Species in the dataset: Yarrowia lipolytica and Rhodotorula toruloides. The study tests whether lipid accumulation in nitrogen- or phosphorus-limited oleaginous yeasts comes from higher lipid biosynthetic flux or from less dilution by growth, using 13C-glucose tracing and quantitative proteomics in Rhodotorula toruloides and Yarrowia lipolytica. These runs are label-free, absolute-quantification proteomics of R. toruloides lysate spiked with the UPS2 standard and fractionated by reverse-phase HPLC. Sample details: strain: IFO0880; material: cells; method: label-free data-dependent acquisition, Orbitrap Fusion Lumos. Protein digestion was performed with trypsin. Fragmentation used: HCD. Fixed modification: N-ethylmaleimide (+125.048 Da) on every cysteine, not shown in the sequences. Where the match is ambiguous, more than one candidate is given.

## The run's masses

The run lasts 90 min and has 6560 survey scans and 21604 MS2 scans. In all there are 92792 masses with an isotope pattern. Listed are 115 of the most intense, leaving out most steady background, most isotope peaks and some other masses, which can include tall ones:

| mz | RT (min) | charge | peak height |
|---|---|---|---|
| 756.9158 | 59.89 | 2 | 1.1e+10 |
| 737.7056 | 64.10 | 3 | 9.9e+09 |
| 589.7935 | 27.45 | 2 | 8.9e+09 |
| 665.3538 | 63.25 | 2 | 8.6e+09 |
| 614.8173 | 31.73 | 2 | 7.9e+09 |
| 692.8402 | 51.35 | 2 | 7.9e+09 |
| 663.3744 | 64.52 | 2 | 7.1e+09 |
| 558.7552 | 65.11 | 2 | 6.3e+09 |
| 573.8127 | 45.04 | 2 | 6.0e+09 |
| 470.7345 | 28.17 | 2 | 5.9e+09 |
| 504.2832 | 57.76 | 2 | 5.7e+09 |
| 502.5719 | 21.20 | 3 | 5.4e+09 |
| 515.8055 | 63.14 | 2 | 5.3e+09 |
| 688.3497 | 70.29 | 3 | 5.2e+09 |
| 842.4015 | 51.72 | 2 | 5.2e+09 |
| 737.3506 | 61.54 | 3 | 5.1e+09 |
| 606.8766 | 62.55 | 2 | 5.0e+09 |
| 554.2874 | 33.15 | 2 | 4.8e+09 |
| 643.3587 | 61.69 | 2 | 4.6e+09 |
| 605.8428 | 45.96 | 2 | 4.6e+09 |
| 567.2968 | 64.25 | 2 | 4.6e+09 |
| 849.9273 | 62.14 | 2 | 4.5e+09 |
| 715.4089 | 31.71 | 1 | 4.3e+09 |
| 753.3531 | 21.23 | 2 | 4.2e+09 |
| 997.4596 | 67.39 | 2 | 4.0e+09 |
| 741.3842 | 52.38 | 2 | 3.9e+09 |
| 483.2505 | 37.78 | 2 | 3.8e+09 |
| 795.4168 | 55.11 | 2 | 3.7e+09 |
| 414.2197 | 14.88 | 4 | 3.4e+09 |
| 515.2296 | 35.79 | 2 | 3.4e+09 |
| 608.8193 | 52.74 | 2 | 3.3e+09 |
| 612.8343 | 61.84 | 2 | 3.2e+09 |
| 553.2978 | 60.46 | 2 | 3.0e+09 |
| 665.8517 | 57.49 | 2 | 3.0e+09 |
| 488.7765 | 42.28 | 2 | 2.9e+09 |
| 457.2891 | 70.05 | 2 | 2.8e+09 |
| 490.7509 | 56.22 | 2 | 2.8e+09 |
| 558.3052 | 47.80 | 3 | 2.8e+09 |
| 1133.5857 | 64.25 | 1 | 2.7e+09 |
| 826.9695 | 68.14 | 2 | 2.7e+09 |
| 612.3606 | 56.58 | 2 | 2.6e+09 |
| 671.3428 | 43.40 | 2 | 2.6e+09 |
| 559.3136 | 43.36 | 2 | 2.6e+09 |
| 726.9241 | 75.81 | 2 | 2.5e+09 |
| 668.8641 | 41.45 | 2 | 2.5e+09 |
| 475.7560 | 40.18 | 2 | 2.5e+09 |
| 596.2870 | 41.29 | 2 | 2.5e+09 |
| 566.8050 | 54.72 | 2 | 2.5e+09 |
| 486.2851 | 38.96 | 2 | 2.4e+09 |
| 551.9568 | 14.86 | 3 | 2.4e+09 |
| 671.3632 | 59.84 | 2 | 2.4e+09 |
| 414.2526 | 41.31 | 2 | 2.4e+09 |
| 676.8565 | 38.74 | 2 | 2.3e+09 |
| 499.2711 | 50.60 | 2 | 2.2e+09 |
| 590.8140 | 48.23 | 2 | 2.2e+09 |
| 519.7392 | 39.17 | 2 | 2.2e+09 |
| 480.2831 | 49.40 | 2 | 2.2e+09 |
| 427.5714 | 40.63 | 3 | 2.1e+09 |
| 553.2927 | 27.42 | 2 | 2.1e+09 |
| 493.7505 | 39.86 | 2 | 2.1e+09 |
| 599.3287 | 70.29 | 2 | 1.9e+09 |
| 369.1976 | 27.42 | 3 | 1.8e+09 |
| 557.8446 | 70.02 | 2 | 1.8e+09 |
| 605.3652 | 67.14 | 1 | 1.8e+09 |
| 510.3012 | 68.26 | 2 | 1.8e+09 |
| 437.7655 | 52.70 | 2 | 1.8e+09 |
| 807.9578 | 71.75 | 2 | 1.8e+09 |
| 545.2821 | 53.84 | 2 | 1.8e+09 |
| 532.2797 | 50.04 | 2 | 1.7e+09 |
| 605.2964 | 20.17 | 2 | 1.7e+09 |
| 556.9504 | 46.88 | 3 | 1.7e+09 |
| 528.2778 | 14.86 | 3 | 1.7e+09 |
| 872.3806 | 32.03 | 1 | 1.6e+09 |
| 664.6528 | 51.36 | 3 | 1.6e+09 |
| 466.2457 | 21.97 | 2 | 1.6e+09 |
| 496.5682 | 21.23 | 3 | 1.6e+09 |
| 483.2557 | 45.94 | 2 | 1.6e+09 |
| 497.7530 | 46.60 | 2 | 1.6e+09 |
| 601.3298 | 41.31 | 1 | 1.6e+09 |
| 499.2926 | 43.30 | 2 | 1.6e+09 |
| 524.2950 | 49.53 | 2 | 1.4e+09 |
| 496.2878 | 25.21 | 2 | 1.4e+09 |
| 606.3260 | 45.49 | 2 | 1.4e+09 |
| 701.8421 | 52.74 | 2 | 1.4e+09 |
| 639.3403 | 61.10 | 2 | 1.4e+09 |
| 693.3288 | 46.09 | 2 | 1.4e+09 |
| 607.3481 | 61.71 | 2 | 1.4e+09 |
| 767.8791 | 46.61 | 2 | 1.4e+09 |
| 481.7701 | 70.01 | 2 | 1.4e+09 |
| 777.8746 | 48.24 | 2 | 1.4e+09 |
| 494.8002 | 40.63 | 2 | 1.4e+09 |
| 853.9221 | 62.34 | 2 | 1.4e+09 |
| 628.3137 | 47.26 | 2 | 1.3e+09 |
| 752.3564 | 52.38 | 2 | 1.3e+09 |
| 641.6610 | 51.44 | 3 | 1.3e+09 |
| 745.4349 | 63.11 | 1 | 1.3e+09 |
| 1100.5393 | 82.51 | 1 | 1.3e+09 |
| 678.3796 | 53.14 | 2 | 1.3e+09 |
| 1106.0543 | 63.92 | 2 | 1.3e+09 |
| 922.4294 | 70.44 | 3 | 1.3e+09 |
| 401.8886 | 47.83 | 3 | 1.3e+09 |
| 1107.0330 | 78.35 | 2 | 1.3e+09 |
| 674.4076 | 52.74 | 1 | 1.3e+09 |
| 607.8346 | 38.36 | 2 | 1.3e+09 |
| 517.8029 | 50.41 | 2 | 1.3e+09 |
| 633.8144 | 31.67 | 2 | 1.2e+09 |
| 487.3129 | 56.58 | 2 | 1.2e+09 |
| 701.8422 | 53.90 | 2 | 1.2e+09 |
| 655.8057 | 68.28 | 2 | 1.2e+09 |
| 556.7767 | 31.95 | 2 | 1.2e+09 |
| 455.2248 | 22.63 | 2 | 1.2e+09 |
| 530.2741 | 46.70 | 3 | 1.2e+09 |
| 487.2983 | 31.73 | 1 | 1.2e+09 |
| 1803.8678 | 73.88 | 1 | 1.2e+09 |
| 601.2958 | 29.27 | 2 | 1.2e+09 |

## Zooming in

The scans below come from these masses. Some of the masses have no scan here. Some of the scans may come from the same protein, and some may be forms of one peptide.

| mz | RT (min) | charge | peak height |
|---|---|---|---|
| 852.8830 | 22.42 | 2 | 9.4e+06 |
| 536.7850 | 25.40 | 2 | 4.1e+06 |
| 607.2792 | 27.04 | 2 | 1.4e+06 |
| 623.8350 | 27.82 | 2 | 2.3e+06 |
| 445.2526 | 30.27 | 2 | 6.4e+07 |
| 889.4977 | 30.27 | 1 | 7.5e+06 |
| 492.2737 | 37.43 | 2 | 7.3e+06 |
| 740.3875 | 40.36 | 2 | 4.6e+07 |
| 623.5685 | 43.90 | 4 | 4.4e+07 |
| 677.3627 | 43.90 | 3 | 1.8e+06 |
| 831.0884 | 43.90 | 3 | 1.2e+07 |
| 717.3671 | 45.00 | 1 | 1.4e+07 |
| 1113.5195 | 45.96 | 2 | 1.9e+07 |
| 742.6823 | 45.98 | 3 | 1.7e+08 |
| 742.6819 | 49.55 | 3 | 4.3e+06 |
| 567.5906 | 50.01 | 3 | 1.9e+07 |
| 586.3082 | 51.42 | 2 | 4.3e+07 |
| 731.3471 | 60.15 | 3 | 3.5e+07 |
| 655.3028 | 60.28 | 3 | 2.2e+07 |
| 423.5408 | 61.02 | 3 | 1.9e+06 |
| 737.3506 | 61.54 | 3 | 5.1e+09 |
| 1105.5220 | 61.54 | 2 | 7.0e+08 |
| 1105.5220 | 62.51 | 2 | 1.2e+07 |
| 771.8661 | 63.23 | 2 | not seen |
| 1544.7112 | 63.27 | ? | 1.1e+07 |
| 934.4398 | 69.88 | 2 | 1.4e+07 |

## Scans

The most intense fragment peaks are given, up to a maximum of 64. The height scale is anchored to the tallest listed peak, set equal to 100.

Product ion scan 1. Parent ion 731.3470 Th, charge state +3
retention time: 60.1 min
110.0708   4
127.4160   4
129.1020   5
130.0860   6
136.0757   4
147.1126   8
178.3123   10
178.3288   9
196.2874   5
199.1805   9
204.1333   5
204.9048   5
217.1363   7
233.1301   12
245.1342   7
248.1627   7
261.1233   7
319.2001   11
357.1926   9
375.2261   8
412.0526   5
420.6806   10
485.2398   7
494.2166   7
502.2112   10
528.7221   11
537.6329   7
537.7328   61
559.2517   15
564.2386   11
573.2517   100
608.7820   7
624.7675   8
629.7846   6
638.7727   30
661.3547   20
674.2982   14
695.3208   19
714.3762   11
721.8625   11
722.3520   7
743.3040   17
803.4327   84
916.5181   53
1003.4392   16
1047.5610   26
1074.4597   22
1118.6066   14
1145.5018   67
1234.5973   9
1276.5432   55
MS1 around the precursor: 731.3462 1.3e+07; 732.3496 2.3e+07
Sequence: AD[-18.0106]RDESSPYAAMLAAQDVATK [0.20]; or ADRD[-18.0106]ESSPYAAMLAAQDVATK [0.20]; or ADRDES[-18.0106]SPYAAMLAAQDVATK [0.15]; or ADRDESS[-18.0106]PYAAMLAAQDVATK [0.15]
The fragments leave the site open.
Source protein: Ribosomal protein S11-domain containing protein (AAT19DRAFT_9265, A0A2T0AJK2), if the peptide is right
Interpreted peaks for the leading candidate:
147.11 y1
248.16 y2
319.20 y3
661.35 y6
803.43 y8
916.52 y9
1047.56 y10
1118.61 y11
743.30 b7
420.68 b8++
502.21 b9++
1074.46 b10
537.73 b10++
1145.50 b11
573.25 b11++
1276.54 b12
638.77 b12++
695.32 b13++
129.10 y1-H2O
130.09 y1-NH3
714.38 y7-H2O
528.72 b10-H2O++
233.13 internal-PY-CO
245.13 internal-ML
261.12 internal-PY
136.08 imm(Y)

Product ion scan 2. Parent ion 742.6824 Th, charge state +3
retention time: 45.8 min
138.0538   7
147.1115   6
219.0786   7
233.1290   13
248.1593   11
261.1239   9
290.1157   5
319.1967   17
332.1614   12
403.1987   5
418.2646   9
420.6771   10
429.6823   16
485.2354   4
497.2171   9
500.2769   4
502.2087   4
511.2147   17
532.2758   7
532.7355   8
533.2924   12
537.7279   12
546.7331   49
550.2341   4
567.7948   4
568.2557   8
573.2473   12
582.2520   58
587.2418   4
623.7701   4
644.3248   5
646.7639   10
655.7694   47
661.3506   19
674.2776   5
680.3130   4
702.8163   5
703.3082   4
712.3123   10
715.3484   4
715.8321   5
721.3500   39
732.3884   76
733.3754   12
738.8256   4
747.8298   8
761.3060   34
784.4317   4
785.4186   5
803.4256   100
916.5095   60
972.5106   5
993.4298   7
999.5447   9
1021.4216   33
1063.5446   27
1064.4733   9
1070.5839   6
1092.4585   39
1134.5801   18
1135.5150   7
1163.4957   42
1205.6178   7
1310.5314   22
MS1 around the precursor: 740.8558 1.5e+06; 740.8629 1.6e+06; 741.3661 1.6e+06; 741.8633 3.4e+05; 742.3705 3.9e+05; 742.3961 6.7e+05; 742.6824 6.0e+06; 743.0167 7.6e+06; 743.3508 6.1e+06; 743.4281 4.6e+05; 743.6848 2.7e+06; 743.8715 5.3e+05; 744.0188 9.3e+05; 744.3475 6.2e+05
Sequence: ADRDESSPYAAM[+15.9949]LAAQDVATK [0.99]
Source protein: Ribosomal protein S11-domain containing protein (AAT19DRAFT_9265, A0A2T0AJK2)
Interpreted peaks:
147.11 y1
248.16 y2
319.20 y3
418.26 y4
533.29 y5
661.35 y6
732.39 y7
803.43 y8
916.51 y9
1063.54 y10
532.28 y10++
1134.58 y11
567.79 y11++
1205.62 y12
733.38 y14++
587.24 b5
674.28 b6
761.31 b7
429.68 b8++
1021.42 b9
511.21 b9++
1092.46 b10
546.73 b10++
1163.50 b11
582.25 b11++
1310.53 b12
655.77 b12++
712.31 b13++
747.83 b14++
644.32 y6-NH3
785.42 y8-H2O
999.54 y10-CH4SO
500.28 y10-CH4SO++
1070.58 y11-CH4SO
420.68 b8-H2O++
502.21 b9-H2O++
537.73 b10-H2O++
573.25 b11-H2O++
646.76 b12-H2O++
703.31 b13-H2O++
738.83 b14-H2O++
993.43 a9
721.35 p-CH4SO+++
219.08 internal-AM[+15.9949]
233.13 internal-PY-CO
261.12 internal-PY
290.12 internal-AAM[+15.9949]
332.16 internal-PYA
403.20 internal-PYAA
550.23 internal-PYAAM[+15.9949]

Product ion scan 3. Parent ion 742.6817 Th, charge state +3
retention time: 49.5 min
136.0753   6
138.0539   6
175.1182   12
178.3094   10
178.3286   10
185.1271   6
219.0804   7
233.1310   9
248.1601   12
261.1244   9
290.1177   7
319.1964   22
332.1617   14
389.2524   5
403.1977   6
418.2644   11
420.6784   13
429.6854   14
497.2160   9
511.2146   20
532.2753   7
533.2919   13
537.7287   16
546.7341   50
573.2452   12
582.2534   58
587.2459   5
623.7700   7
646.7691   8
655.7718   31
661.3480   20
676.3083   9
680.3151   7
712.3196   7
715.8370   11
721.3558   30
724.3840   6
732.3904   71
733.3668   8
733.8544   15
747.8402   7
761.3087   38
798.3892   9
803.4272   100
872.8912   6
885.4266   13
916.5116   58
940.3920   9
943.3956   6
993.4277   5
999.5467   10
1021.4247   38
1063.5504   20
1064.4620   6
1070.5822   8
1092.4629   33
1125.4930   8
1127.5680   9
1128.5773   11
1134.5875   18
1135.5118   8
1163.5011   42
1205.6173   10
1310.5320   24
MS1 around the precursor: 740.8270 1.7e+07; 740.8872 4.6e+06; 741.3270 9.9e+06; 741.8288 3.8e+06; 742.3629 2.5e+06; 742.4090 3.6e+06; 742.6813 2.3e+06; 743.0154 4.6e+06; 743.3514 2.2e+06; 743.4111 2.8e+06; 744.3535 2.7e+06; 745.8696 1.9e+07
Same precursor as scan 2, but 4 min later. The peaks in common include that scan's y7, y8, y9, y10, y10++, y11, y12 and y14++.
Sequence: ADRDESSPYAAM[+15.9949]LAAQDVATK [0.99]
Source protein: Ribosomal protein S11-domain containing protein (AAT19DRAFT_9265, A0A2T0AJK2)
Interpreted peaks:
248.16 y2
319.20 y3
418.26 y4
533.29 y5
661.35 y6
732.39 y7
803.43 y8
916.51 y9
1063.55 y10
532.28 y10++
1134.59 y11
1205.62 y12
733.37 y14++
587.25 b5
761.31 b7
429.69 b8++
1021.42 b9
511.21 b9++
1092.46 b10
546.73 b10++
1163.50 b11
582.25 b11++
1310.53 b12
655.77 b12++
712.32 b13++
747.84 b14++
999.55 y10-CH4SO
1070.58 y11-CH4SO
420.68 b8-H2O++
537.73 b10-H2O++
573.25 b11-H2O++
646.77 b12-H2O++
993.43 a9
1064.46 a10
721.36 p-CH4SO+++
185.13 internal-LA
219.08 internal-AM[+15.9949]
233.13 internal-PY-CO
261.12 internal-PY
290.12 internal-AAM[+15.9949]
332.16 internal-PYA
403.20 internal-PYAA
136.08 imm(Y)

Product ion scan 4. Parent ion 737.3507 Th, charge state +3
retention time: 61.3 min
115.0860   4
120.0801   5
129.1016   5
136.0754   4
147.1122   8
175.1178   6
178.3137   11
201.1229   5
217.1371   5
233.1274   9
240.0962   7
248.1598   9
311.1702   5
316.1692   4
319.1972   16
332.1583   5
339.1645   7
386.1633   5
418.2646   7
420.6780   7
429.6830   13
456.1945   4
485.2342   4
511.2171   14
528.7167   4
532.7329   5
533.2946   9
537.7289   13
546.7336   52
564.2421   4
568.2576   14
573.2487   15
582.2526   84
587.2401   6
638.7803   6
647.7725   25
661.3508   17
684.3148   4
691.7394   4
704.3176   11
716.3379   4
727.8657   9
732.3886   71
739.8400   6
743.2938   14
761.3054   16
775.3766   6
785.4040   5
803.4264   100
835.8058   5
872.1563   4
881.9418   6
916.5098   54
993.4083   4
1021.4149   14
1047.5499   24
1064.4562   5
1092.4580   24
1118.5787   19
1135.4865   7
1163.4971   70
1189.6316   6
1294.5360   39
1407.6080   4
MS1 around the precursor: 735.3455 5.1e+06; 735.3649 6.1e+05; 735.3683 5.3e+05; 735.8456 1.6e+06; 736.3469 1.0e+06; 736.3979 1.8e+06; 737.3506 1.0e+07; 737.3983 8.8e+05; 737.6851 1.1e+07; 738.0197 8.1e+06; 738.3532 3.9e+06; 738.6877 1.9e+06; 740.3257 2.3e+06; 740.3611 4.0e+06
Against scan 3, the neutral mass is about 15.99 Da lighter. Shared peaks include scan 3's y2, y3, y4, y5, y6, y7, y8 and y9. Moved by the same mass, divided by the ion's charge: that scan's b12 to 1294.54, b12++ to 647.77, b13++ to 704.32, y10 to 1047.55, y11 to 1118.58.
Sequence: ADRDESSPYAAMLAAQDVATK [0.99]
Source protein: Ribosomal protein S11-domain containing protein (AAT19DRAFT_9265, A0A2T0AJK2)
Interpreted peaks:
147.11 y1
248.16 y2
319.20 y3
418.26 y4
533.29 y5
661.35 y6
732.39 y7
803.43 y8
916.51 y9
1047.55 y10
1118.58 y11
1189.63 y12
587.24 b5
761.31 b7
429.68 b8++
1021.41 b9
511.22 b9++
1092.46 b10
546.73 b10++
1163.50 b11
582.25 b11++
1294.54 b12
647.77 b12++
1407.61 b13
704.32 b13++
129.10 y1-H2O
201.12 y4-NH3++
743.29 b7-H2O
420.68 b8-H2O++
537.73 b10-H2O++
573.25 b11-H2O++
316.17 internal-AML
332.16 internal-PYA
136.08 imm(Y)

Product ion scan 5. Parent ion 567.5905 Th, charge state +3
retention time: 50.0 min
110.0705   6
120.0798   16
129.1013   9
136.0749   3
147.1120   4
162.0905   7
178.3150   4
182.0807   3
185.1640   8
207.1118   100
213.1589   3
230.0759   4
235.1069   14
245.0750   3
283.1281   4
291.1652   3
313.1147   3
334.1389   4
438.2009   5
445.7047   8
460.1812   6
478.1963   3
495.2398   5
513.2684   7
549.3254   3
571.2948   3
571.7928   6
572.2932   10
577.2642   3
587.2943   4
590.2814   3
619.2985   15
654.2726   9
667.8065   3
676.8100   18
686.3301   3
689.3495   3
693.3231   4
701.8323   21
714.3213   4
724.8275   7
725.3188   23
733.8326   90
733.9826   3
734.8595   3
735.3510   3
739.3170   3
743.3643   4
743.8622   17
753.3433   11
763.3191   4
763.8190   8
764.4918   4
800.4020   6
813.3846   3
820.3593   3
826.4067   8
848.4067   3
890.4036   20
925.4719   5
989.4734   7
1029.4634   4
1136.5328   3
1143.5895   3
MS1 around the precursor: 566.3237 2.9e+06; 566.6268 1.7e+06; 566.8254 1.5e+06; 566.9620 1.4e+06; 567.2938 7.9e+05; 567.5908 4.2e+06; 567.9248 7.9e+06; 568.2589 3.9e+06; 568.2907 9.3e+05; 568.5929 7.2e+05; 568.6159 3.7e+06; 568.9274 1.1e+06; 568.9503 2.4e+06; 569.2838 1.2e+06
Sequence: SFNDTFVHVTDM[+15.9949]SGK [0.99]
Source protein: Ribosomal protein S11-domain containing protein (AAT19DRAFT_9265, A0A2T0AJK2)
Interpreted peaks:
147.11 y1
291.17 y3
438.20 y4
654.27 y6
753.34 y7
890.40 y8
445.70 y8++
989.47 y9
495.24 y9++
1136.53 y10
619.30 y11++
676.81 y12++
733.83 y13++
235.11 b2
129.10 y1-H2O
590.28 y6-CH4SO
689.35 y7-CH4SO
826.41 y8-CH4SO
925.47 y9-CH4SO
587.29 y11-CH4SO++
667.81 y12-H2O++
701.83 y13-CH4SO++
724.83 y13-H2O++
725.32 y13-NH3++
207.11 a2
230.08 internal-ND
110.07 imm(H)
120.08 imm(F)

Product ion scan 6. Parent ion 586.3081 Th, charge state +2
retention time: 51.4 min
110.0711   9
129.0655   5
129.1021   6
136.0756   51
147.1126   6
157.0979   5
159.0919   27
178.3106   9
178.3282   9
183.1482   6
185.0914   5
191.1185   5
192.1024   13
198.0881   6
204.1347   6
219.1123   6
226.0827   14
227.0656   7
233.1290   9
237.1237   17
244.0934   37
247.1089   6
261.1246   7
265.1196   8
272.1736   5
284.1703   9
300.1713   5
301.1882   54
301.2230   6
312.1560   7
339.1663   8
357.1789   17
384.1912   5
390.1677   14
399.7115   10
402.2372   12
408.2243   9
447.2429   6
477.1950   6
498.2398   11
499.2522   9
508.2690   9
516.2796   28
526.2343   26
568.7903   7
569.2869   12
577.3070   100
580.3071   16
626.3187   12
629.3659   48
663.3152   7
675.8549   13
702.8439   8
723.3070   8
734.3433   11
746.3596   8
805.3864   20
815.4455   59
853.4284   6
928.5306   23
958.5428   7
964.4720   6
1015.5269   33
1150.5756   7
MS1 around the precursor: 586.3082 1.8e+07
Sequence: QDIWLNTPGK [0.99]
Source protein: Polysaccharide lyase family 14 protein (FGENESH: predicted gene_7.12, A0A0K3CKN2)
Interpreted peaks:
147.11 y1
204.13 y2
301.19 y3
402.24 y4
516.28 y5
629.37 y6
815.45 y7
408.22 y7++
928.53 y8
244.09 b2
357.18 b3
129.10 y1-H2O
499.25 y5-NH3
399.71 y7-NH3++
226.08 b2-H2O
227.07 b2-NH3
339.17 b3-H2O
526.23 b4-NH3
853.43 b7-H2O
577.31 p-H2O++
300.17 internal-IW
159.09 imm(W)

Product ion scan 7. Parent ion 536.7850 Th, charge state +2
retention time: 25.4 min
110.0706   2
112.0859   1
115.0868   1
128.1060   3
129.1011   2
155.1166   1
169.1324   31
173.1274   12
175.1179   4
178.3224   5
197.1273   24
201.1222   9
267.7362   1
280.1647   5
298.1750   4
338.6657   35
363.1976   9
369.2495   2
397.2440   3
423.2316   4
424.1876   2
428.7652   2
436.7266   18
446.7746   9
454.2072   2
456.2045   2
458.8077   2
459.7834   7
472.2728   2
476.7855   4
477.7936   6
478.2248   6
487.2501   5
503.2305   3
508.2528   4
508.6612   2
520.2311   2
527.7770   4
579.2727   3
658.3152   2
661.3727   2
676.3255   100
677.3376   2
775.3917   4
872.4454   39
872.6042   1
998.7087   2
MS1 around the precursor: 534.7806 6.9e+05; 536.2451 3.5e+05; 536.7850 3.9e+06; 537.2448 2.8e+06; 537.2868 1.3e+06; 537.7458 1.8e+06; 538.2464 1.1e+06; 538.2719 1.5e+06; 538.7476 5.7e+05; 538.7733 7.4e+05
Sequence: VTPVPTDSTR [0.99]
Source protein: Ribosomal protein S11-domain containing protein (AAT19DRAFT_9265, A0A2T0AJK2)
Interpreted peaks:
175.12 y1
363.20 y3
478.22 y4
579.27 y5
676.33 y6
338.67 y6++
775.39 y7
872.45 y8
436.73 y8++
487.25 y9++
201.12 b2
298.18 b3
397.24 b4
658.32 y6-H2O
280.16 b3-H2O
173.13 a2
369.25 a4
527.78 p-H2O++
169.13 internal-PV-CO
197.13 internal-PV
112.09 imm(R-NH3)

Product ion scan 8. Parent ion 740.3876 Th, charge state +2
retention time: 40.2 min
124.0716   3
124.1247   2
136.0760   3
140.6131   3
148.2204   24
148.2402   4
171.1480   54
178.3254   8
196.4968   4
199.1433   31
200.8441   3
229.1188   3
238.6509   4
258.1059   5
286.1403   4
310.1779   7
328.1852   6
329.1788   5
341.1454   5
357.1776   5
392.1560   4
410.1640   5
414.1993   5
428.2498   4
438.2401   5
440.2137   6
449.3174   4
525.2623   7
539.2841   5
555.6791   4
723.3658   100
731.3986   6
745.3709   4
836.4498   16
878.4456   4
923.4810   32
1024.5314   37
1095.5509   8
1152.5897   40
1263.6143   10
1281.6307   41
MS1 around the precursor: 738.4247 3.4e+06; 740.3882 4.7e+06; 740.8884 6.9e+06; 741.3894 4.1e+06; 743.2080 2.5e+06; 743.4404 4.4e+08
Sequence: VVEGATSLPTSQYK [0.99]
Source protein: Cytokine-induced anti-apoptosis inhibitor 1, Fe-S biogenesis-domain containing protein (AAT19DRAFT_12287, A0A2T0AFS9)
Interpreted peaks:
310.18 y2
438.24 y3
525.26 y4
723.37 y6
836.45 y7
923.48 y8
1024.53 y9
1095.55 y10
1152.59 y11
1281.63 y12
199.14 b2
328.19 b3
1263.61 y12-H2O
539.28 b6-H2O
171.15 a2
229.12 internal-VE
258.11 internal-EGA
286.14 internal-VEG
357.18 internal-VEGA
414.20 internal-PTSQ
136.08 imm(Y)

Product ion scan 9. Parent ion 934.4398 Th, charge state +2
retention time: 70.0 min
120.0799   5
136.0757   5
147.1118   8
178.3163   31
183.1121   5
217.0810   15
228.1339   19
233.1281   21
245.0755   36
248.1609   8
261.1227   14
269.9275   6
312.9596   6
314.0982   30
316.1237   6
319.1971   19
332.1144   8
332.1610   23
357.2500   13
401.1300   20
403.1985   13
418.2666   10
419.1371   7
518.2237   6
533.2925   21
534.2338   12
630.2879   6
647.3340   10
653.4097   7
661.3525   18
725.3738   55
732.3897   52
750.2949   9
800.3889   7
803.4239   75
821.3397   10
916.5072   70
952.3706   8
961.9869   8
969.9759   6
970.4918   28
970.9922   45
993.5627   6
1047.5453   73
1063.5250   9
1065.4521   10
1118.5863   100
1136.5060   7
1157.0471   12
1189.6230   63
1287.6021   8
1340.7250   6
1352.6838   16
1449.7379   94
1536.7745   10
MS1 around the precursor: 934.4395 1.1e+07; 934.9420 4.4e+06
Compared with scan 4, this peptide measures about 342.17 Da lighter. Shared peaks include that scan's y5, y6, y7, y8, y9, y10, y11 and y12. Moved by the same mass: that scan's b5 to 245.08 (b2 here), b7 to 419.14 (b4 here), b10 to 750.29 (b7 here), b11 to 821.34 (b8 here), b12 to 952.37 (b9 here).
Sequence: DESSPYAAMLAAQDVATK [0.99]
Source protein: Ribosomal protein S11-domain containing protein (AAT19DRAFT_9265, A0A2T0AJK2)
Interpreted peaks:
147.11 y1
248.16 y2
319.20 y3
418.27 y4
533.29 y5
661.35 y6
732.39 y7
803.42 y8
916.51 y9
1047.55 y10
1118.59 y11
1189.62 y12
1352.68 y13
1449.74 y14
725.37 y14++
1536.77 y15
245.08 b2
332.11 b3
419.14 b4
750.29 b7
821.34 b8
952.37 b9
1065.45 b10
1136.51 b11
314.10 b3-H2O
401.13 b4-H2O
217.08 a2
233.13 internal-PY-CO
261.12 internal-PY
332.16 internal-PYA
403.20 internal-PYAA
534.23 internal-PYAAM
136.08 imm(Y)

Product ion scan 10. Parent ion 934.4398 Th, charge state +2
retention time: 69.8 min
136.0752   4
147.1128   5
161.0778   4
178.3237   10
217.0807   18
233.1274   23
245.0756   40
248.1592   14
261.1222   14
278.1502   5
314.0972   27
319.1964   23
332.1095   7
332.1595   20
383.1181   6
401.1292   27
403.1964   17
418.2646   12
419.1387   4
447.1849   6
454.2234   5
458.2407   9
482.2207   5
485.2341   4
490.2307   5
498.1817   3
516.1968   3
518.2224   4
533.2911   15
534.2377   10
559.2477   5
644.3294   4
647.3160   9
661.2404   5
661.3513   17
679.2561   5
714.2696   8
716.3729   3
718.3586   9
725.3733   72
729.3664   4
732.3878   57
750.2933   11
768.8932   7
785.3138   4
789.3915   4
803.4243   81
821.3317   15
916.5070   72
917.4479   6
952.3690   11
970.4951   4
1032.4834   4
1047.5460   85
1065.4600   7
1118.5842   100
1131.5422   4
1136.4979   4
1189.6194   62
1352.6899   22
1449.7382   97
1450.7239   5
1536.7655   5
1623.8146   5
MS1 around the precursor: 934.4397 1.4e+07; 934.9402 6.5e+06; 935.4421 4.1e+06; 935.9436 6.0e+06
The same precursor as scan 9 and at about the same time. Shared peaks include scan 9's y9, y10, y11, y12, y13, y14, y14++ and y15.
Sequence: DESSPYAAMLAAQDVATK [0.99]
Source protein: Ribosomal protein S11-domain containing protein (AAT19DRAFT_9265, A0A2T0AJK2)
Interpreted peaks:
147.11 y1
248.16 y2
319.20 y3
418.26 y4
533.29 y5
661.35 y6
732.39 y7
803.42 y8
916.51 y9
1047.55 y10
1118.58 y11
1189.62 y12
1352.69 y13
1449.74 y14
725.37 y14++
1536.77 y15
768.89 y15++
1623.81 y16
245.08 b2
332.11 b3
419.14 b4
516.20 b5
679.26 b6
750.29 b7
821.33 b8
952.37 b9
1065.46 b10
1136.50 b11
644.33 y6-NH3
716.37 y14-H2O++
314.10 b3-H2O
401.13 b4-H2O
498.18 b5-H2O
661.24 b6-H2O
217.08 a2
233.13 internal-PY-CO
261.12 internal-PY
332.16 internal-PYA
403.20 internal-PYAA
534.24 internal-PYAAM
136.08 imm(Y)

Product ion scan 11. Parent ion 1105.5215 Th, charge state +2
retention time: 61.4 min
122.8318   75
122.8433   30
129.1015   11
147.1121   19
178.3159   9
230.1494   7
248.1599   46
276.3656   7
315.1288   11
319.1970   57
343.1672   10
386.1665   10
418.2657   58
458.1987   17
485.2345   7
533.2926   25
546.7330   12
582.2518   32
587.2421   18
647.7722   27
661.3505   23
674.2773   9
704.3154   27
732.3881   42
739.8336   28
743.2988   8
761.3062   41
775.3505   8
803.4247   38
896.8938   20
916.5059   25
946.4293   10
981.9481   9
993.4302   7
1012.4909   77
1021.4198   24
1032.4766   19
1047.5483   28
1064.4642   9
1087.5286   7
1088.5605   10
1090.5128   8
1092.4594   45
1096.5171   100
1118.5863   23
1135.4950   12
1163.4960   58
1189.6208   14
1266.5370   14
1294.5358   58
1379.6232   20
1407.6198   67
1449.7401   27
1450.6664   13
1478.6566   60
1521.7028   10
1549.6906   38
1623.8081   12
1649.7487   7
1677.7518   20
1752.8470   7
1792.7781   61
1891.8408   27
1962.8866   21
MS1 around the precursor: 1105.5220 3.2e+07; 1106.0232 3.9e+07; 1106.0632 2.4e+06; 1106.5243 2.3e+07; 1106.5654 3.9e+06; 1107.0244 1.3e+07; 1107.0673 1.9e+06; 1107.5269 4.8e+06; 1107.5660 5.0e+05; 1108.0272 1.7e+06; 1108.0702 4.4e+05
The same neutral mass as scan 4, at another charge and at about the same time. The peaks in common include that scan's y5, y6, y7, y8, y9, y10, y11 and y12.
Sequence: ADRDESSPYAAMLAAQDVATK [0.99]
Source protein: Ribosomal protein S11-domain containing protein (AAT19DRAFT_9265, A0A2T0AJK2)
Interpreted peaks:
147.11 y1
248.16 y2
319.20 y3
418.27 y4
533.29 y5
661.35 y6
732.39 y7
803.42 y8
916.51 y9
1047.55 y10
1118.59 y11
1189.62 y12
1449.74 y14
1623.81 y16
1752.85 y17
1012.49 y19++
458.20 b4
587.24 b5
674.28 b6
761.31 b7
1021.42 b9
1092.46 b10
546.73 b10++
1163.50 b11
582.25 b11++
1294.54 b12
647.77 b12++
1407.62 b13
704.32 b13++
1478.66 b14
739.83 b14++
1549.69 b15
775.35 b15++
1677.75 b16
1792.78 b17
896.89 b17++
1891.84 b18
946.43 b18++
1962.89 b19
981.95 b19++
1032.48 b20++
129.10 y1-H2O
230.15 y2-H2O
743.30 b7-H2O
993.43 a9
1064.46 a10
1135.50 a11
1266.54 a12
1379.62 a13
1450.67 a14
1521.70 a15
1649.75 a16
1096.52 p-H2O++
315.13 internal-AQD
386.17 internal-AAQD

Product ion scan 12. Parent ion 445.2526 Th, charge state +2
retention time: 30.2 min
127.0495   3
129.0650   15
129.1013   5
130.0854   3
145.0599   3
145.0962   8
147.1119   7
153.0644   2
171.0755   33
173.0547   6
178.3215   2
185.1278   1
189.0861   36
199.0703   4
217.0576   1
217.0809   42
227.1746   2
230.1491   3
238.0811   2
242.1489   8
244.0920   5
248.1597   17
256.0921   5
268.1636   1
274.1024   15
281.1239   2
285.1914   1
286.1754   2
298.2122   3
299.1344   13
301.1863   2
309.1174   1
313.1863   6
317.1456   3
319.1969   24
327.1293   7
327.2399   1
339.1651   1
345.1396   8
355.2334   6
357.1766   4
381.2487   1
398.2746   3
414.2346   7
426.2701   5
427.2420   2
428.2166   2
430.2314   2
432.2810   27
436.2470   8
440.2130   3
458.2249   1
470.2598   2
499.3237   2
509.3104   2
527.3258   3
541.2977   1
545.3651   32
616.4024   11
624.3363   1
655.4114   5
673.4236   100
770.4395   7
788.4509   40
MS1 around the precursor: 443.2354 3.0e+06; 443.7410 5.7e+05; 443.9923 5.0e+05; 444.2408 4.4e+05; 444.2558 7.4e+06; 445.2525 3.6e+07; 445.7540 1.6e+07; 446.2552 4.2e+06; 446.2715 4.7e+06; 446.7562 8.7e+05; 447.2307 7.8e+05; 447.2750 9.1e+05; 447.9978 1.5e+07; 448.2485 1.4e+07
Sequence: TDGAILATK [0.99]
Source protein: Cytokine-induced anti-apoptosis inhibitor 1, Fe-S biogenesis-domain containing protein (AAT19DRAFT_12287, A0A2T0AFS9)
Interpreted peaks:
147.11 y1
248.16 y2
319.20 y3
432.28 y4
545.37 y5
616.40 y6
673.42 y7
788.45 y8
217.08 b2
274.10 b3
345.14 b4
458.22 b5
129.10 y1-H2O
130.09 y1-NH3
230.15 y2-H2O
301.19 y3-H2O
655.41 y7-H2O
770.44 y8-H2O
199.07 b2-H2O
256.09 b3-H2O
327.13 b4-H2O
440.21 b5-H2O
624.34 b7-H2O
189.09 a2
317.15 a4
430.23 a5
436.25 p-H2O++
129.07 internal-GA
145.06 internal-DG-CO
173.05 internal-DG
185.13 internal-AI
227.17 internal-IL
242.15 internal-GAI
244.09 internal-DGA
268.16 internal-LAT-H2O
286.18 internal-LAT
298.21 internal-AIL
355.23 internal-GAIL
357.18 internal-DGAI

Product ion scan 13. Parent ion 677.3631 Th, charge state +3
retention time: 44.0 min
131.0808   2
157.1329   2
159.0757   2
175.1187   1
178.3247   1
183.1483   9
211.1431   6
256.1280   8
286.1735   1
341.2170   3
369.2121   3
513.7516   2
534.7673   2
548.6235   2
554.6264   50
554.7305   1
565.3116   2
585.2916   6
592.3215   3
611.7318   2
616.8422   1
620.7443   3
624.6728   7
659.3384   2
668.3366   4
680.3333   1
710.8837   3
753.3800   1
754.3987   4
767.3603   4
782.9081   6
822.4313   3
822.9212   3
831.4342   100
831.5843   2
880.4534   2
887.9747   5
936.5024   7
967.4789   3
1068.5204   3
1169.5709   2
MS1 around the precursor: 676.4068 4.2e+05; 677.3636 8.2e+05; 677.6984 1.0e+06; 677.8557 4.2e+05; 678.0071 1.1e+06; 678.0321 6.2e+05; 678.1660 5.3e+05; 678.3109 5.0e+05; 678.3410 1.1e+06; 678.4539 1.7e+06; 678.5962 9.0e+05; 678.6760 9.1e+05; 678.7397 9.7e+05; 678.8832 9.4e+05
Sequence: SAPLPGSSTGVHTALPRPER [0.90]
Source protein: Protein kinase-like domain-containing protein (AAT19DRAFT_14180, A0A2T0AAX0)
Interpreted peaks:
175.12 y1
616.84 y11++
710.88 y13++
754.40 y14++
782.91 y15++
831.43 y16++
887.97 y17++
592.32 y17+++
936.50 y18++
624.67 y18+++
159.08 b2
256.13 b3
369.21 b4
822.43 y16-H2O++
822.92 y16-NH3++
131.08 a2
341.22 a4
183.15 internal-PL-CO
211.14 internal-PL
286.17 internal-TAL

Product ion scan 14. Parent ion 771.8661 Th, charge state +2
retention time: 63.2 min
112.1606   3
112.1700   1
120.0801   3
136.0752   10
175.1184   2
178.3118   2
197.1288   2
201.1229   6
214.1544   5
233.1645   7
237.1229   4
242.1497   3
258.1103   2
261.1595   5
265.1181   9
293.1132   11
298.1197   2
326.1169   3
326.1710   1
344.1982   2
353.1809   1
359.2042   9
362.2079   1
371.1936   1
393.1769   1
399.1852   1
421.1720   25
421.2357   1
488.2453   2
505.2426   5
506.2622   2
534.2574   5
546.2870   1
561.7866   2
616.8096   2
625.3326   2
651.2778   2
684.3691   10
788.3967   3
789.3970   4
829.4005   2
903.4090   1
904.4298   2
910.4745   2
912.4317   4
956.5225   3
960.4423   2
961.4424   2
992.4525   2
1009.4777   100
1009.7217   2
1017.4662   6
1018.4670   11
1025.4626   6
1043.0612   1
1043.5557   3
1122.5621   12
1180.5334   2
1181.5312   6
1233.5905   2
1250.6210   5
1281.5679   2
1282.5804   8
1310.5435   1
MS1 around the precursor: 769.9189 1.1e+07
Sequence: YEQLPCPVEPSR [0.99]
Source protein: Uncharacterized protein (AAT19DRAFT_10969, A0A2S9ZYI7)
Interpreted peaks:
175.12 y1
359.20 y3
488.25 y4
684.37 y6
912.43 y7
1009.48 y8
505.24 y8++
1122.56 y9
561.79 y9++
1250.62 y10
293.11 b2
421.17 b3
534.26 b4
992.45 y8-NH3
1233.59 y10-NH3
616.81 y10-H2O++
265.12 a2
393.18 a3
506.26 a4
197.13 internal-PV
214.15 internal-QL-CO
242.15 internal-QL
258.11 internal-EQ
298.12 internal-PC-CO
326.12 internal-PC
326.17 internal-PVE
353.18 internal-EQL-H2O
371.19 internal-EQL
651.28 internal-PCPVE
136.08 imm(Y)

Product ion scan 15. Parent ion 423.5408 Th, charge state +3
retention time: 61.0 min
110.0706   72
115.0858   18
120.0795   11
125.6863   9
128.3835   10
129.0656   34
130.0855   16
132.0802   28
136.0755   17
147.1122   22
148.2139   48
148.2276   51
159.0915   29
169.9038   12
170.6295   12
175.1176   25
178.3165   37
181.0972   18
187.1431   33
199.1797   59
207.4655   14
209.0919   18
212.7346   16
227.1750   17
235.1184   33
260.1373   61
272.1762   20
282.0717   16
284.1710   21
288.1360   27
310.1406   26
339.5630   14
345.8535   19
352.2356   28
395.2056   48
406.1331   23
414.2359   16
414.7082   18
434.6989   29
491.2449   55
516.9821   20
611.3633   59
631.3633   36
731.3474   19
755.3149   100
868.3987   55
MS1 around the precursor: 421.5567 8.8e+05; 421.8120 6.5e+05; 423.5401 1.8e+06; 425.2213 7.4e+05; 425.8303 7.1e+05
Sequence: TWLLDCQHK [0.85]
Source protein: RHTO0S10e00298g1_1 (RHTO0S_10e00298g, A0A061B4P1)
Interpreted peaks:
147.11 y1
284.17 y2
755.31 y5
868.40 y6
434.70 y6++
491.24 y7++
288.14 b2
130.09 y1-NH3
395.21 y3-NH3
260.14 a2
110.07 imm(H)
159.09 imm(W)

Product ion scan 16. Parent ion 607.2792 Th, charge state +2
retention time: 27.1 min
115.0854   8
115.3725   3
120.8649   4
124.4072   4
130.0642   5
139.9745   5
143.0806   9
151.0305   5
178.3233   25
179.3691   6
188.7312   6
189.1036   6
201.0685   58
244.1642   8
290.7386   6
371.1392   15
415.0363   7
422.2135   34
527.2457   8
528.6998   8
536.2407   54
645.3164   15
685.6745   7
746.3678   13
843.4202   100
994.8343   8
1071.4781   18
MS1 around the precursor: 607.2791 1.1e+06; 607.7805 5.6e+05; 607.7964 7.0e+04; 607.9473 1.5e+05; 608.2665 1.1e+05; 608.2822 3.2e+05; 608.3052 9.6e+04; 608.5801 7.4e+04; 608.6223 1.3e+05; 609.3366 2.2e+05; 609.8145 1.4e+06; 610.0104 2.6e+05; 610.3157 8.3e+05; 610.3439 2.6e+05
Sequence: AACPTGASDAPK [0.90]
Source protein: Autophagy-related protein 27 (FGENESH: predicted gene_3.329, A0A0K3CBK5)
Interpreted peaks:
244.16 y2
645.32 y7
746.37 y8
843.42 y9
422.21 y9++
1071.48 y10
536.24 y10++
143.08 b2
371.14 b3
115.09 a2

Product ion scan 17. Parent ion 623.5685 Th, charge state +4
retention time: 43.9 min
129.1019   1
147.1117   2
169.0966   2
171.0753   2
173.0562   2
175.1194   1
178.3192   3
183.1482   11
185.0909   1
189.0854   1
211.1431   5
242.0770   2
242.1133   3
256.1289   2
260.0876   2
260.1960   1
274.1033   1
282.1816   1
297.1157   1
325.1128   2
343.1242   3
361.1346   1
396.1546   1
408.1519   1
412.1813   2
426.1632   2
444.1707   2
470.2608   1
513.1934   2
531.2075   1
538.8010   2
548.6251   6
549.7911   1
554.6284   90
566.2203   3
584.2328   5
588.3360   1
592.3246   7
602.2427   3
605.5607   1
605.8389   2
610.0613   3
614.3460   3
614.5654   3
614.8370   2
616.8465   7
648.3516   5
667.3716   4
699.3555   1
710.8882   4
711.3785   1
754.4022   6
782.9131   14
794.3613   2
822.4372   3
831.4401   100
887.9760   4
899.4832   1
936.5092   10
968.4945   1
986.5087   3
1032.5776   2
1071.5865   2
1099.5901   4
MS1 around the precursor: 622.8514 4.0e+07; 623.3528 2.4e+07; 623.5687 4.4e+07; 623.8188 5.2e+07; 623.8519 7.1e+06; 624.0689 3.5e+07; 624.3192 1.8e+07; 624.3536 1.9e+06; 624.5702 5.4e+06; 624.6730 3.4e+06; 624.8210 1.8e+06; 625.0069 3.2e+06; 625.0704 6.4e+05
Compared with scan 13, this peptide measures about 461.18 Da heavier. The two peak together, so the shorter may have broken off the longer in the ion source. Shared peaks include that scan's y11++, y13++, y14++, y15++, y16++, y17++, y17+++ and y18++.
Sequence: GDSTTSAPLPGSSTGVHTALPRPER [0.99]
Source protein: Protein kinase-like domain-containing protein (AAT19DRAFT_14180, A0A2T0AAX0)
Interpreted peaks:
175.12 y1
538.80 y9++
588.34 y10++
616.85 y11++
667.37 y12++
710.89 y13++
754.40 y14++
782.91 y15++
831.44 y16++
554.63 y16+++
887.98 y17++
592.32 y17+++
936.51 y18++
648.35 y19+++
173.06 b2
260.09 b3
361.13 b4
822.44 y16-H2O++
242.08 b3-H2O
343.12 b4-H2O
444.17 b5-H2O
531.21 b6-H2O
602.24 b7-H2O
169.10 internal-AP
171.08 internal-ST-H2O
183.15 internal-PL-CO
189.09 internal-ST
211.14 internal-PL
242.11 internal-PGS
256.13 internal-SAP
282.18 internal-APL

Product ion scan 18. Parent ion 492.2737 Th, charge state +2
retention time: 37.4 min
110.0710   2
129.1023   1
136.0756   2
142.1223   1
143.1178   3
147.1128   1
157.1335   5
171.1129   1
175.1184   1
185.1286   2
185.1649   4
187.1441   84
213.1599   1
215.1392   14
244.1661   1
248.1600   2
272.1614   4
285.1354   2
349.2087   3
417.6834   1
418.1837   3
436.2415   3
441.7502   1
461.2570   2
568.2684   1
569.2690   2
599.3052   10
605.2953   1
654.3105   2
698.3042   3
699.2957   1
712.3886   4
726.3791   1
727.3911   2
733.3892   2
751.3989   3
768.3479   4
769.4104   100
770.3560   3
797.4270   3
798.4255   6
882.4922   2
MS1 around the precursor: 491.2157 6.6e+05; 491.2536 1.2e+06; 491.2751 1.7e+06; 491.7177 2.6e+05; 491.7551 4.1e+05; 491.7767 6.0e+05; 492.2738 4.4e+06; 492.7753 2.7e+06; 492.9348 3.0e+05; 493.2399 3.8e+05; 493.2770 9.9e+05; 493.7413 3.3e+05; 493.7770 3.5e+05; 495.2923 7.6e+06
Sequence: TIGLYSTTK [0.99]
Source protein: Roadblock/LAMTOR2 domain-containing protein (FGENESH: predicted gene_6.497, A0A0K3CD98)
Interpreted peaks:
147.11 y1
248.16 y2
349.21 y3
436.24 y4
599.31 y5
712.39 y6
769.41 y7
882.49 y8
441.75 y8++
215.14 b2
272.16 b3
129.10 y1-H2O
751.40 y7-H2O
187.14 a2
244.17 a3
143.12 internal-IG-CO
171.11 internal-IG
136.08 imm(Y)

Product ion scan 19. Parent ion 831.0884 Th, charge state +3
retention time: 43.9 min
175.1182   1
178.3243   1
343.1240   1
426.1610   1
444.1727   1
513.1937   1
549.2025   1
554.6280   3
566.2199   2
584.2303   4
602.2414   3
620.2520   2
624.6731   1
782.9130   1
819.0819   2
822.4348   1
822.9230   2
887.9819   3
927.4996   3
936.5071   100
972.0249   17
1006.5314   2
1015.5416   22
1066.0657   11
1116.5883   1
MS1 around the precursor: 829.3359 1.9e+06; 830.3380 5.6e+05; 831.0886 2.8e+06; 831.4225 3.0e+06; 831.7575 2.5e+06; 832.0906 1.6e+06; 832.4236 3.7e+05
The same neutral mass as scan 17, in a different charge state and at about the same time. Recurring here: that scan's y1, y15++, y17++ and y18++.
Sequence: GDSTTSAPLPGSSTGVHTALPRPER [0.90]
Source protein: Protein kinase-like domain-containing protein (AAT19DRAFT_14180, A0A2T0AAX0)
Interpreted peaks:
175.12 y1
782.91 y15++
887.98 y17++
936.51 y18++
972.02 y19++
1015.54 y20++
1066.07 y21++
1116.59 y22++
620.25 b7
822.43 y16-H2O++
822.92 y16-NH3++
927.50 y18-H2O++
1006.53 y20-H2O++
343.12 b4-H2O
444.17 b5-H2O
602.24 b7-H2O

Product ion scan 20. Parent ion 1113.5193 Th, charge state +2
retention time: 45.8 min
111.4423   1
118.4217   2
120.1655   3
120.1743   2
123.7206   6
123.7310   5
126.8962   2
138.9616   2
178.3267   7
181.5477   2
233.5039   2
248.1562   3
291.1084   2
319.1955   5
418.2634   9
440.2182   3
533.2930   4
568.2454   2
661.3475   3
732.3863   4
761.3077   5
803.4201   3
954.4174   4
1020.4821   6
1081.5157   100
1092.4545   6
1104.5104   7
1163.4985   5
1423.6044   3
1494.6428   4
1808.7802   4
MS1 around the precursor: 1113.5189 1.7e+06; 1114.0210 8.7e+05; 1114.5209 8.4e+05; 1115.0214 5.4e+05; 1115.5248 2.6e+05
The same neutral mass as scan 3, at another charge, but 4 min earlier. Recurring here: scan 3's b11, y2, y3, y4, y5, y6, y7 and y8.
Sequence: ADRDESSPYAAM[+15.9949]LAAQDVATK [0.99]
Source protein: Ribosomal protein S11-domain containing protein (AAT19DRAFT_9265, A0A2T0AJK2)
Interpreted peaks:
248.16 y2
319.20 y3
418.26 y4
533.29 y5
661.35 y6
732.39 y7
803.42 y8
1020.48 y19++
761.31 b7
1092.45 b10
1163.50 b11
1423.60 b13
1494.64 b14
1808.78 b17
954.42 b18++
1081.52 p-CH4SO++
1104.51 p-H2O++

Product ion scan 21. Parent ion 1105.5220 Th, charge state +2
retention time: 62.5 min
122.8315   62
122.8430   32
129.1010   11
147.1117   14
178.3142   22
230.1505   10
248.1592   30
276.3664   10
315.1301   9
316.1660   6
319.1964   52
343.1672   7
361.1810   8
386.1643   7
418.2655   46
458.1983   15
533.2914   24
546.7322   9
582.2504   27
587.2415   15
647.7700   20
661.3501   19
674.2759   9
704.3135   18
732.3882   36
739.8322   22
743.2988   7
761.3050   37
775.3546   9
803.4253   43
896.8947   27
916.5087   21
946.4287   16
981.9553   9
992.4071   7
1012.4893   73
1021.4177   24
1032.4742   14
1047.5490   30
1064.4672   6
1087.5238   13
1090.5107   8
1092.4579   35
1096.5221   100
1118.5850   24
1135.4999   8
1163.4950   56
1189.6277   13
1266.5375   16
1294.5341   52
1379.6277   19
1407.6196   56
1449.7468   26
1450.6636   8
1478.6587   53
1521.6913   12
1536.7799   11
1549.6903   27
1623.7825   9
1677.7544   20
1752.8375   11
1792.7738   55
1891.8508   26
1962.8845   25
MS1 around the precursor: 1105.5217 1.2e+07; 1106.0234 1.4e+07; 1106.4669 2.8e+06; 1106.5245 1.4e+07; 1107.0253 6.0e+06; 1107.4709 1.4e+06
Same neutral mass as scan 4, at another charge. Recurring here: that scan's y5, y6, y7, y8, y9, y10, y11 and y12.
Sequence: ADRDESSPYAAMLAAQDVATK [0.99]
Source protein: Ribosomal protein S11-domain containing protein (AAT19DRAFT_9265, A0A2T0AJK2)
Interpreted peaks:
147.11 y1
248.16 y2
319.20 y3
418.27 y4
533.29 y5
661.35 y6
732.39 y7
803.43 y8
916.51 y9
1047.55 y10
1118.59 y11
1189.63 y12
1449.75 y14
1536.78 y15
1752.84 y17
1012.49 y19++
458.20 b4
587.24 b5
674.28 b6
761.31 b7
1021.42 b9
1092.46 b10
546.73 b10++
1163.50 b11
582.25 b11++
1294.53 b12
647.77 b12++
1407.62 b13
704.31 b13++
1478.66 b14
739.83 b14++
1549.69 b15
775.35 b15++
1677.75 b16
1792.77 b17
896.89 b17++
1891.85 b18
946.43 b18++
1962.88 b19
981.96 b19++
1032.47 b20++
129.10 y1-H2O
230.15 y2-H2O
743.30 b7-H2O
1064.47 a10
1135.50 a11
1266.54 a12
1379.63 a13
1450.66 a14
1521.69 a15
1096.52 p-H2O++
315.13 internal-AQD
316.17 internal-AML
386.16 internal-AAQD

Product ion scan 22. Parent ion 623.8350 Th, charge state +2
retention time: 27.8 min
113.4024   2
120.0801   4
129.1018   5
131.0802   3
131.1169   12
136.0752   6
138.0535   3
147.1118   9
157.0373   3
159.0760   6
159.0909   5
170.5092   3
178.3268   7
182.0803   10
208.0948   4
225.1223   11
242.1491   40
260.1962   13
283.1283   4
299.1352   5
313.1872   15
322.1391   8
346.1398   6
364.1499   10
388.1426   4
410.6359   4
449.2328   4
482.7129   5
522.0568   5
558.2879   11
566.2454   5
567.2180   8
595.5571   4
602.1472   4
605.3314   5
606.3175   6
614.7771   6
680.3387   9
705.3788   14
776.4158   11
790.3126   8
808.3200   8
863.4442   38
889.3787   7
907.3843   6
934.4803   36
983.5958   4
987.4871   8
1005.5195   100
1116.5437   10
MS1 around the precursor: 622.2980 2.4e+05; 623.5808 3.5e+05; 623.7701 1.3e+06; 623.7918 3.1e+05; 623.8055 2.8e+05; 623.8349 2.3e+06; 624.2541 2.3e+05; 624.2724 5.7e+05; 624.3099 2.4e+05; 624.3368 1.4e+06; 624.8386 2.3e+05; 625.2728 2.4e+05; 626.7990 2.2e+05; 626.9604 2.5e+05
Sequence: LQAASAESQTLK [0.99]
Source protein: RHTO0S10e03774g1_1 (RHTO0S_10e03774g, A0A061BAQ5)
Interpreted peaks:
147.11 y1
260.20 y2
705.38 y6
776.42 y7
863.44 y8
934.48 y9
1005.52 y10
242.15 b2
313.19 b3
129.10 y1-H2O
1116.54 y11-NH3
558.29 y11-H2O++
225.12 b2-NH3
131.08 internal-AS-CO
159.08 internal-AS

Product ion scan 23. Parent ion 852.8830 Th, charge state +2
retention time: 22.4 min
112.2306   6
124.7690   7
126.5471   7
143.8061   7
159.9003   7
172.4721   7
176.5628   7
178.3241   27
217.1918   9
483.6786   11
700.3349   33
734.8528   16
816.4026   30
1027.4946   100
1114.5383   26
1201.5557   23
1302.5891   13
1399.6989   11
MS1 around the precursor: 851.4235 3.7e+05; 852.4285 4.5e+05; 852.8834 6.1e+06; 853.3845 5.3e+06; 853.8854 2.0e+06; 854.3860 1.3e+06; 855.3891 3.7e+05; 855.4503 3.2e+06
Sequence: MSSPTSSPNPNSANASR [0.90]
Source protein: Uncharacterized protein (AAT19DRAFT_12561, A0A2T0AGL2)
Interpreted peaks:
816.40 y8
1027.49 y10
1114.54 y11
1201.56 y12
1302.59 y13
700.33 y14++
734.85 y15-H2O++

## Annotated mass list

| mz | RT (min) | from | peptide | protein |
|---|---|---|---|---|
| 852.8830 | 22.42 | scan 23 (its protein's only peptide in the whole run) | MSSPTSSPNPNSANASR | Uncharacterized protein (A0A2T0AGL2) (rests on one peptide) |
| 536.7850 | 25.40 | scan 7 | VTPVPTDSTR | Ribosomal protein S11-domain containing protein (A0A2T0AJK2) |
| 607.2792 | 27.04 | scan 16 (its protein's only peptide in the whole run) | AACPTGASDAPK | Autophagy-related protein 27 (A0A0K3CBK5) (rests on one peptide) |
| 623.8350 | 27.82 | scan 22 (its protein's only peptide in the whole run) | LQAASAESQTLK | RHTO0S10e03774g1_1 (A0A061BAQ5) (rests on one peptide) |
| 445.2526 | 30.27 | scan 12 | TDGAILATK | Cytokine-induced anti-apoptosis inhibitor 1, Fe-S biogenesis-domain containing protein (A0A2T0AFS9) |
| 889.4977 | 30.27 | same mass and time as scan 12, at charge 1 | TDGAILATK | Cytokine-induced anti-apoptosis inhibitor 1, Fe-S biogenesis-domain containing protein (A0A2T0AFS9) |
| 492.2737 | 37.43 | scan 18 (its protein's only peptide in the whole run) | TIGLYSTTK | Roadblock/LAMTOR2 domain-containing protein (A0A0K3CD98) (rests on one peptide) |
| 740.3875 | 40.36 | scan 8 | VVEGATSLPTSQYK | Cytokine-induced anti-apoptosis inhibitor 1, Fe-S biogenesis-domain containing protein (A0A2T0AFS9) |
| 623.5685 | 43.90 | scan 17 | GDSTTSAPLPGSSTGVHTALPRPER | Protein kinase-like domain-containing protein (A0A2T0AAX0) |
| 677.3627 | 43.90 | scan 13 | SAPLPGSSTGVHTALPRPER | Protein kinase-like domain-containing protein (A0A2T0AAX0) |
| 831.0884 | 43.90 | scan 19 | GDSTTSAPLPGSSTGVHTALPRPER | Protein kinase-like domain-containing protein (A0A2T0AAX0) |
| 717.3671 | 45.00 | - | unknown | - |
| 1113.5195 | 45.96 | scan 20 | ADRDESSPYAAM[+15.9949]LAAQDVATK | Ribosomal protein S11-domain containing protein (A0A2T0AJK2) |
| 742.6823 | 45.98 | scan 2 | ADRDESSPYAAM[+15.9949]LAAQDVATK | Ribosomal protein S11-domain containing protein (A0A2T0AJK2) |
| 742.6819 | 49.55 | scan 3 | ADRDESSPYAAM[+15.9949]LAAQDVATK | Ribosomal protein S11-domain containing protein (A0A2T0AJK2) |
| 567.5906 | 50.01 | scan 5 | SFNDTFVHVTDM[+15.9949]SGK | Ribosomal protein S11-domain containing protein (A0A2T0AJK2) |
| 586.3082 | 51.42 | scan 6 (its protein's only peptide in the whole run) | QDIWLNTPGK | Polysaccharide lyase family 14 protein (A0A0K3CKN2) (rests on one peptide) |
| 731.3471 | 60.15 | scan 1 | AD[-18.0106]RDESSPYAAMLAAQDVATK (only a guess) | Ribosomal protein S11-domain containing protein (A0A2T0AJK2), if the peptide is right |
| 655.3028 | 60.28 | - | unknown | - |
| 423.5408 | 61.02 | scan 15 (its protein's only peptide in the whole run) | TWLLDCQHK | RHTO0S10e00298g1_1 (A0A061B4P1) (rests on one peptide) |
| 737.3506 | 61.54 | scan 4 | ADRDESSPYAAMLAAQDVATK | Ribosomal protein S11-domain containing protein (A0A2T0AJK2) |
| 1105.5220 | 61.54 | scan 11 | ADRDESSPYAAMLAAQDVATK | Ribosomal protein S11-domain containing protein (A0A2T0AJK2) |
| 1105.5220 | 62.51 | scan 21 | ADRDESSPYAAMLAAQDVATK | Ribosomal protein S11-domain containing protein (A0A2T0AJK2) |
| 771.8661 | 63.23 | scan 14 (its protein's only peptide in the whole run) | YEQLPCPVEPSR | Uncharacterized protein (A0A2S9ZYI7) (rests on one peptide) |
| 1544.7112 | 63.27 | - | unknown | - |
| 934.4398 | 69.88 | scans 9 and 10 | DESSPYAAMLAAQDVATK | Ribosomal protein S11-domain containing protein (A0A2T0AJK2) |

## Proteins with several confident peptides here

- Scans 2, 3, 4, 5, 7, 9, 10, 11, 20 and 21: 4 peptides of Ribosomal protein S11-domain containing protein (AAT19DRAFT_9265, A0A2T0AJK2). These scans cover residues 69-83, 97-117 and 165-174 of its 184 residues. Scan 1 may belong here too.
- Scans 8 and 12: 2 peptides of Cytokine-induced anti-apoptosis inhibitor 1, Fe-S biogenesis-domain containing protein (AAT19DRAFT_12287, A0A2T0AFS9). These scans cover residues 72-85 and 141-149 of its 358 residues.
- Scans 13, 17 and 19: 2 peptides of Protein kinase-like domain-containing protein (AAT19DRAFT_14180, A0A2T0AAX0). These scans cover residues 67-91 of its 798 residues.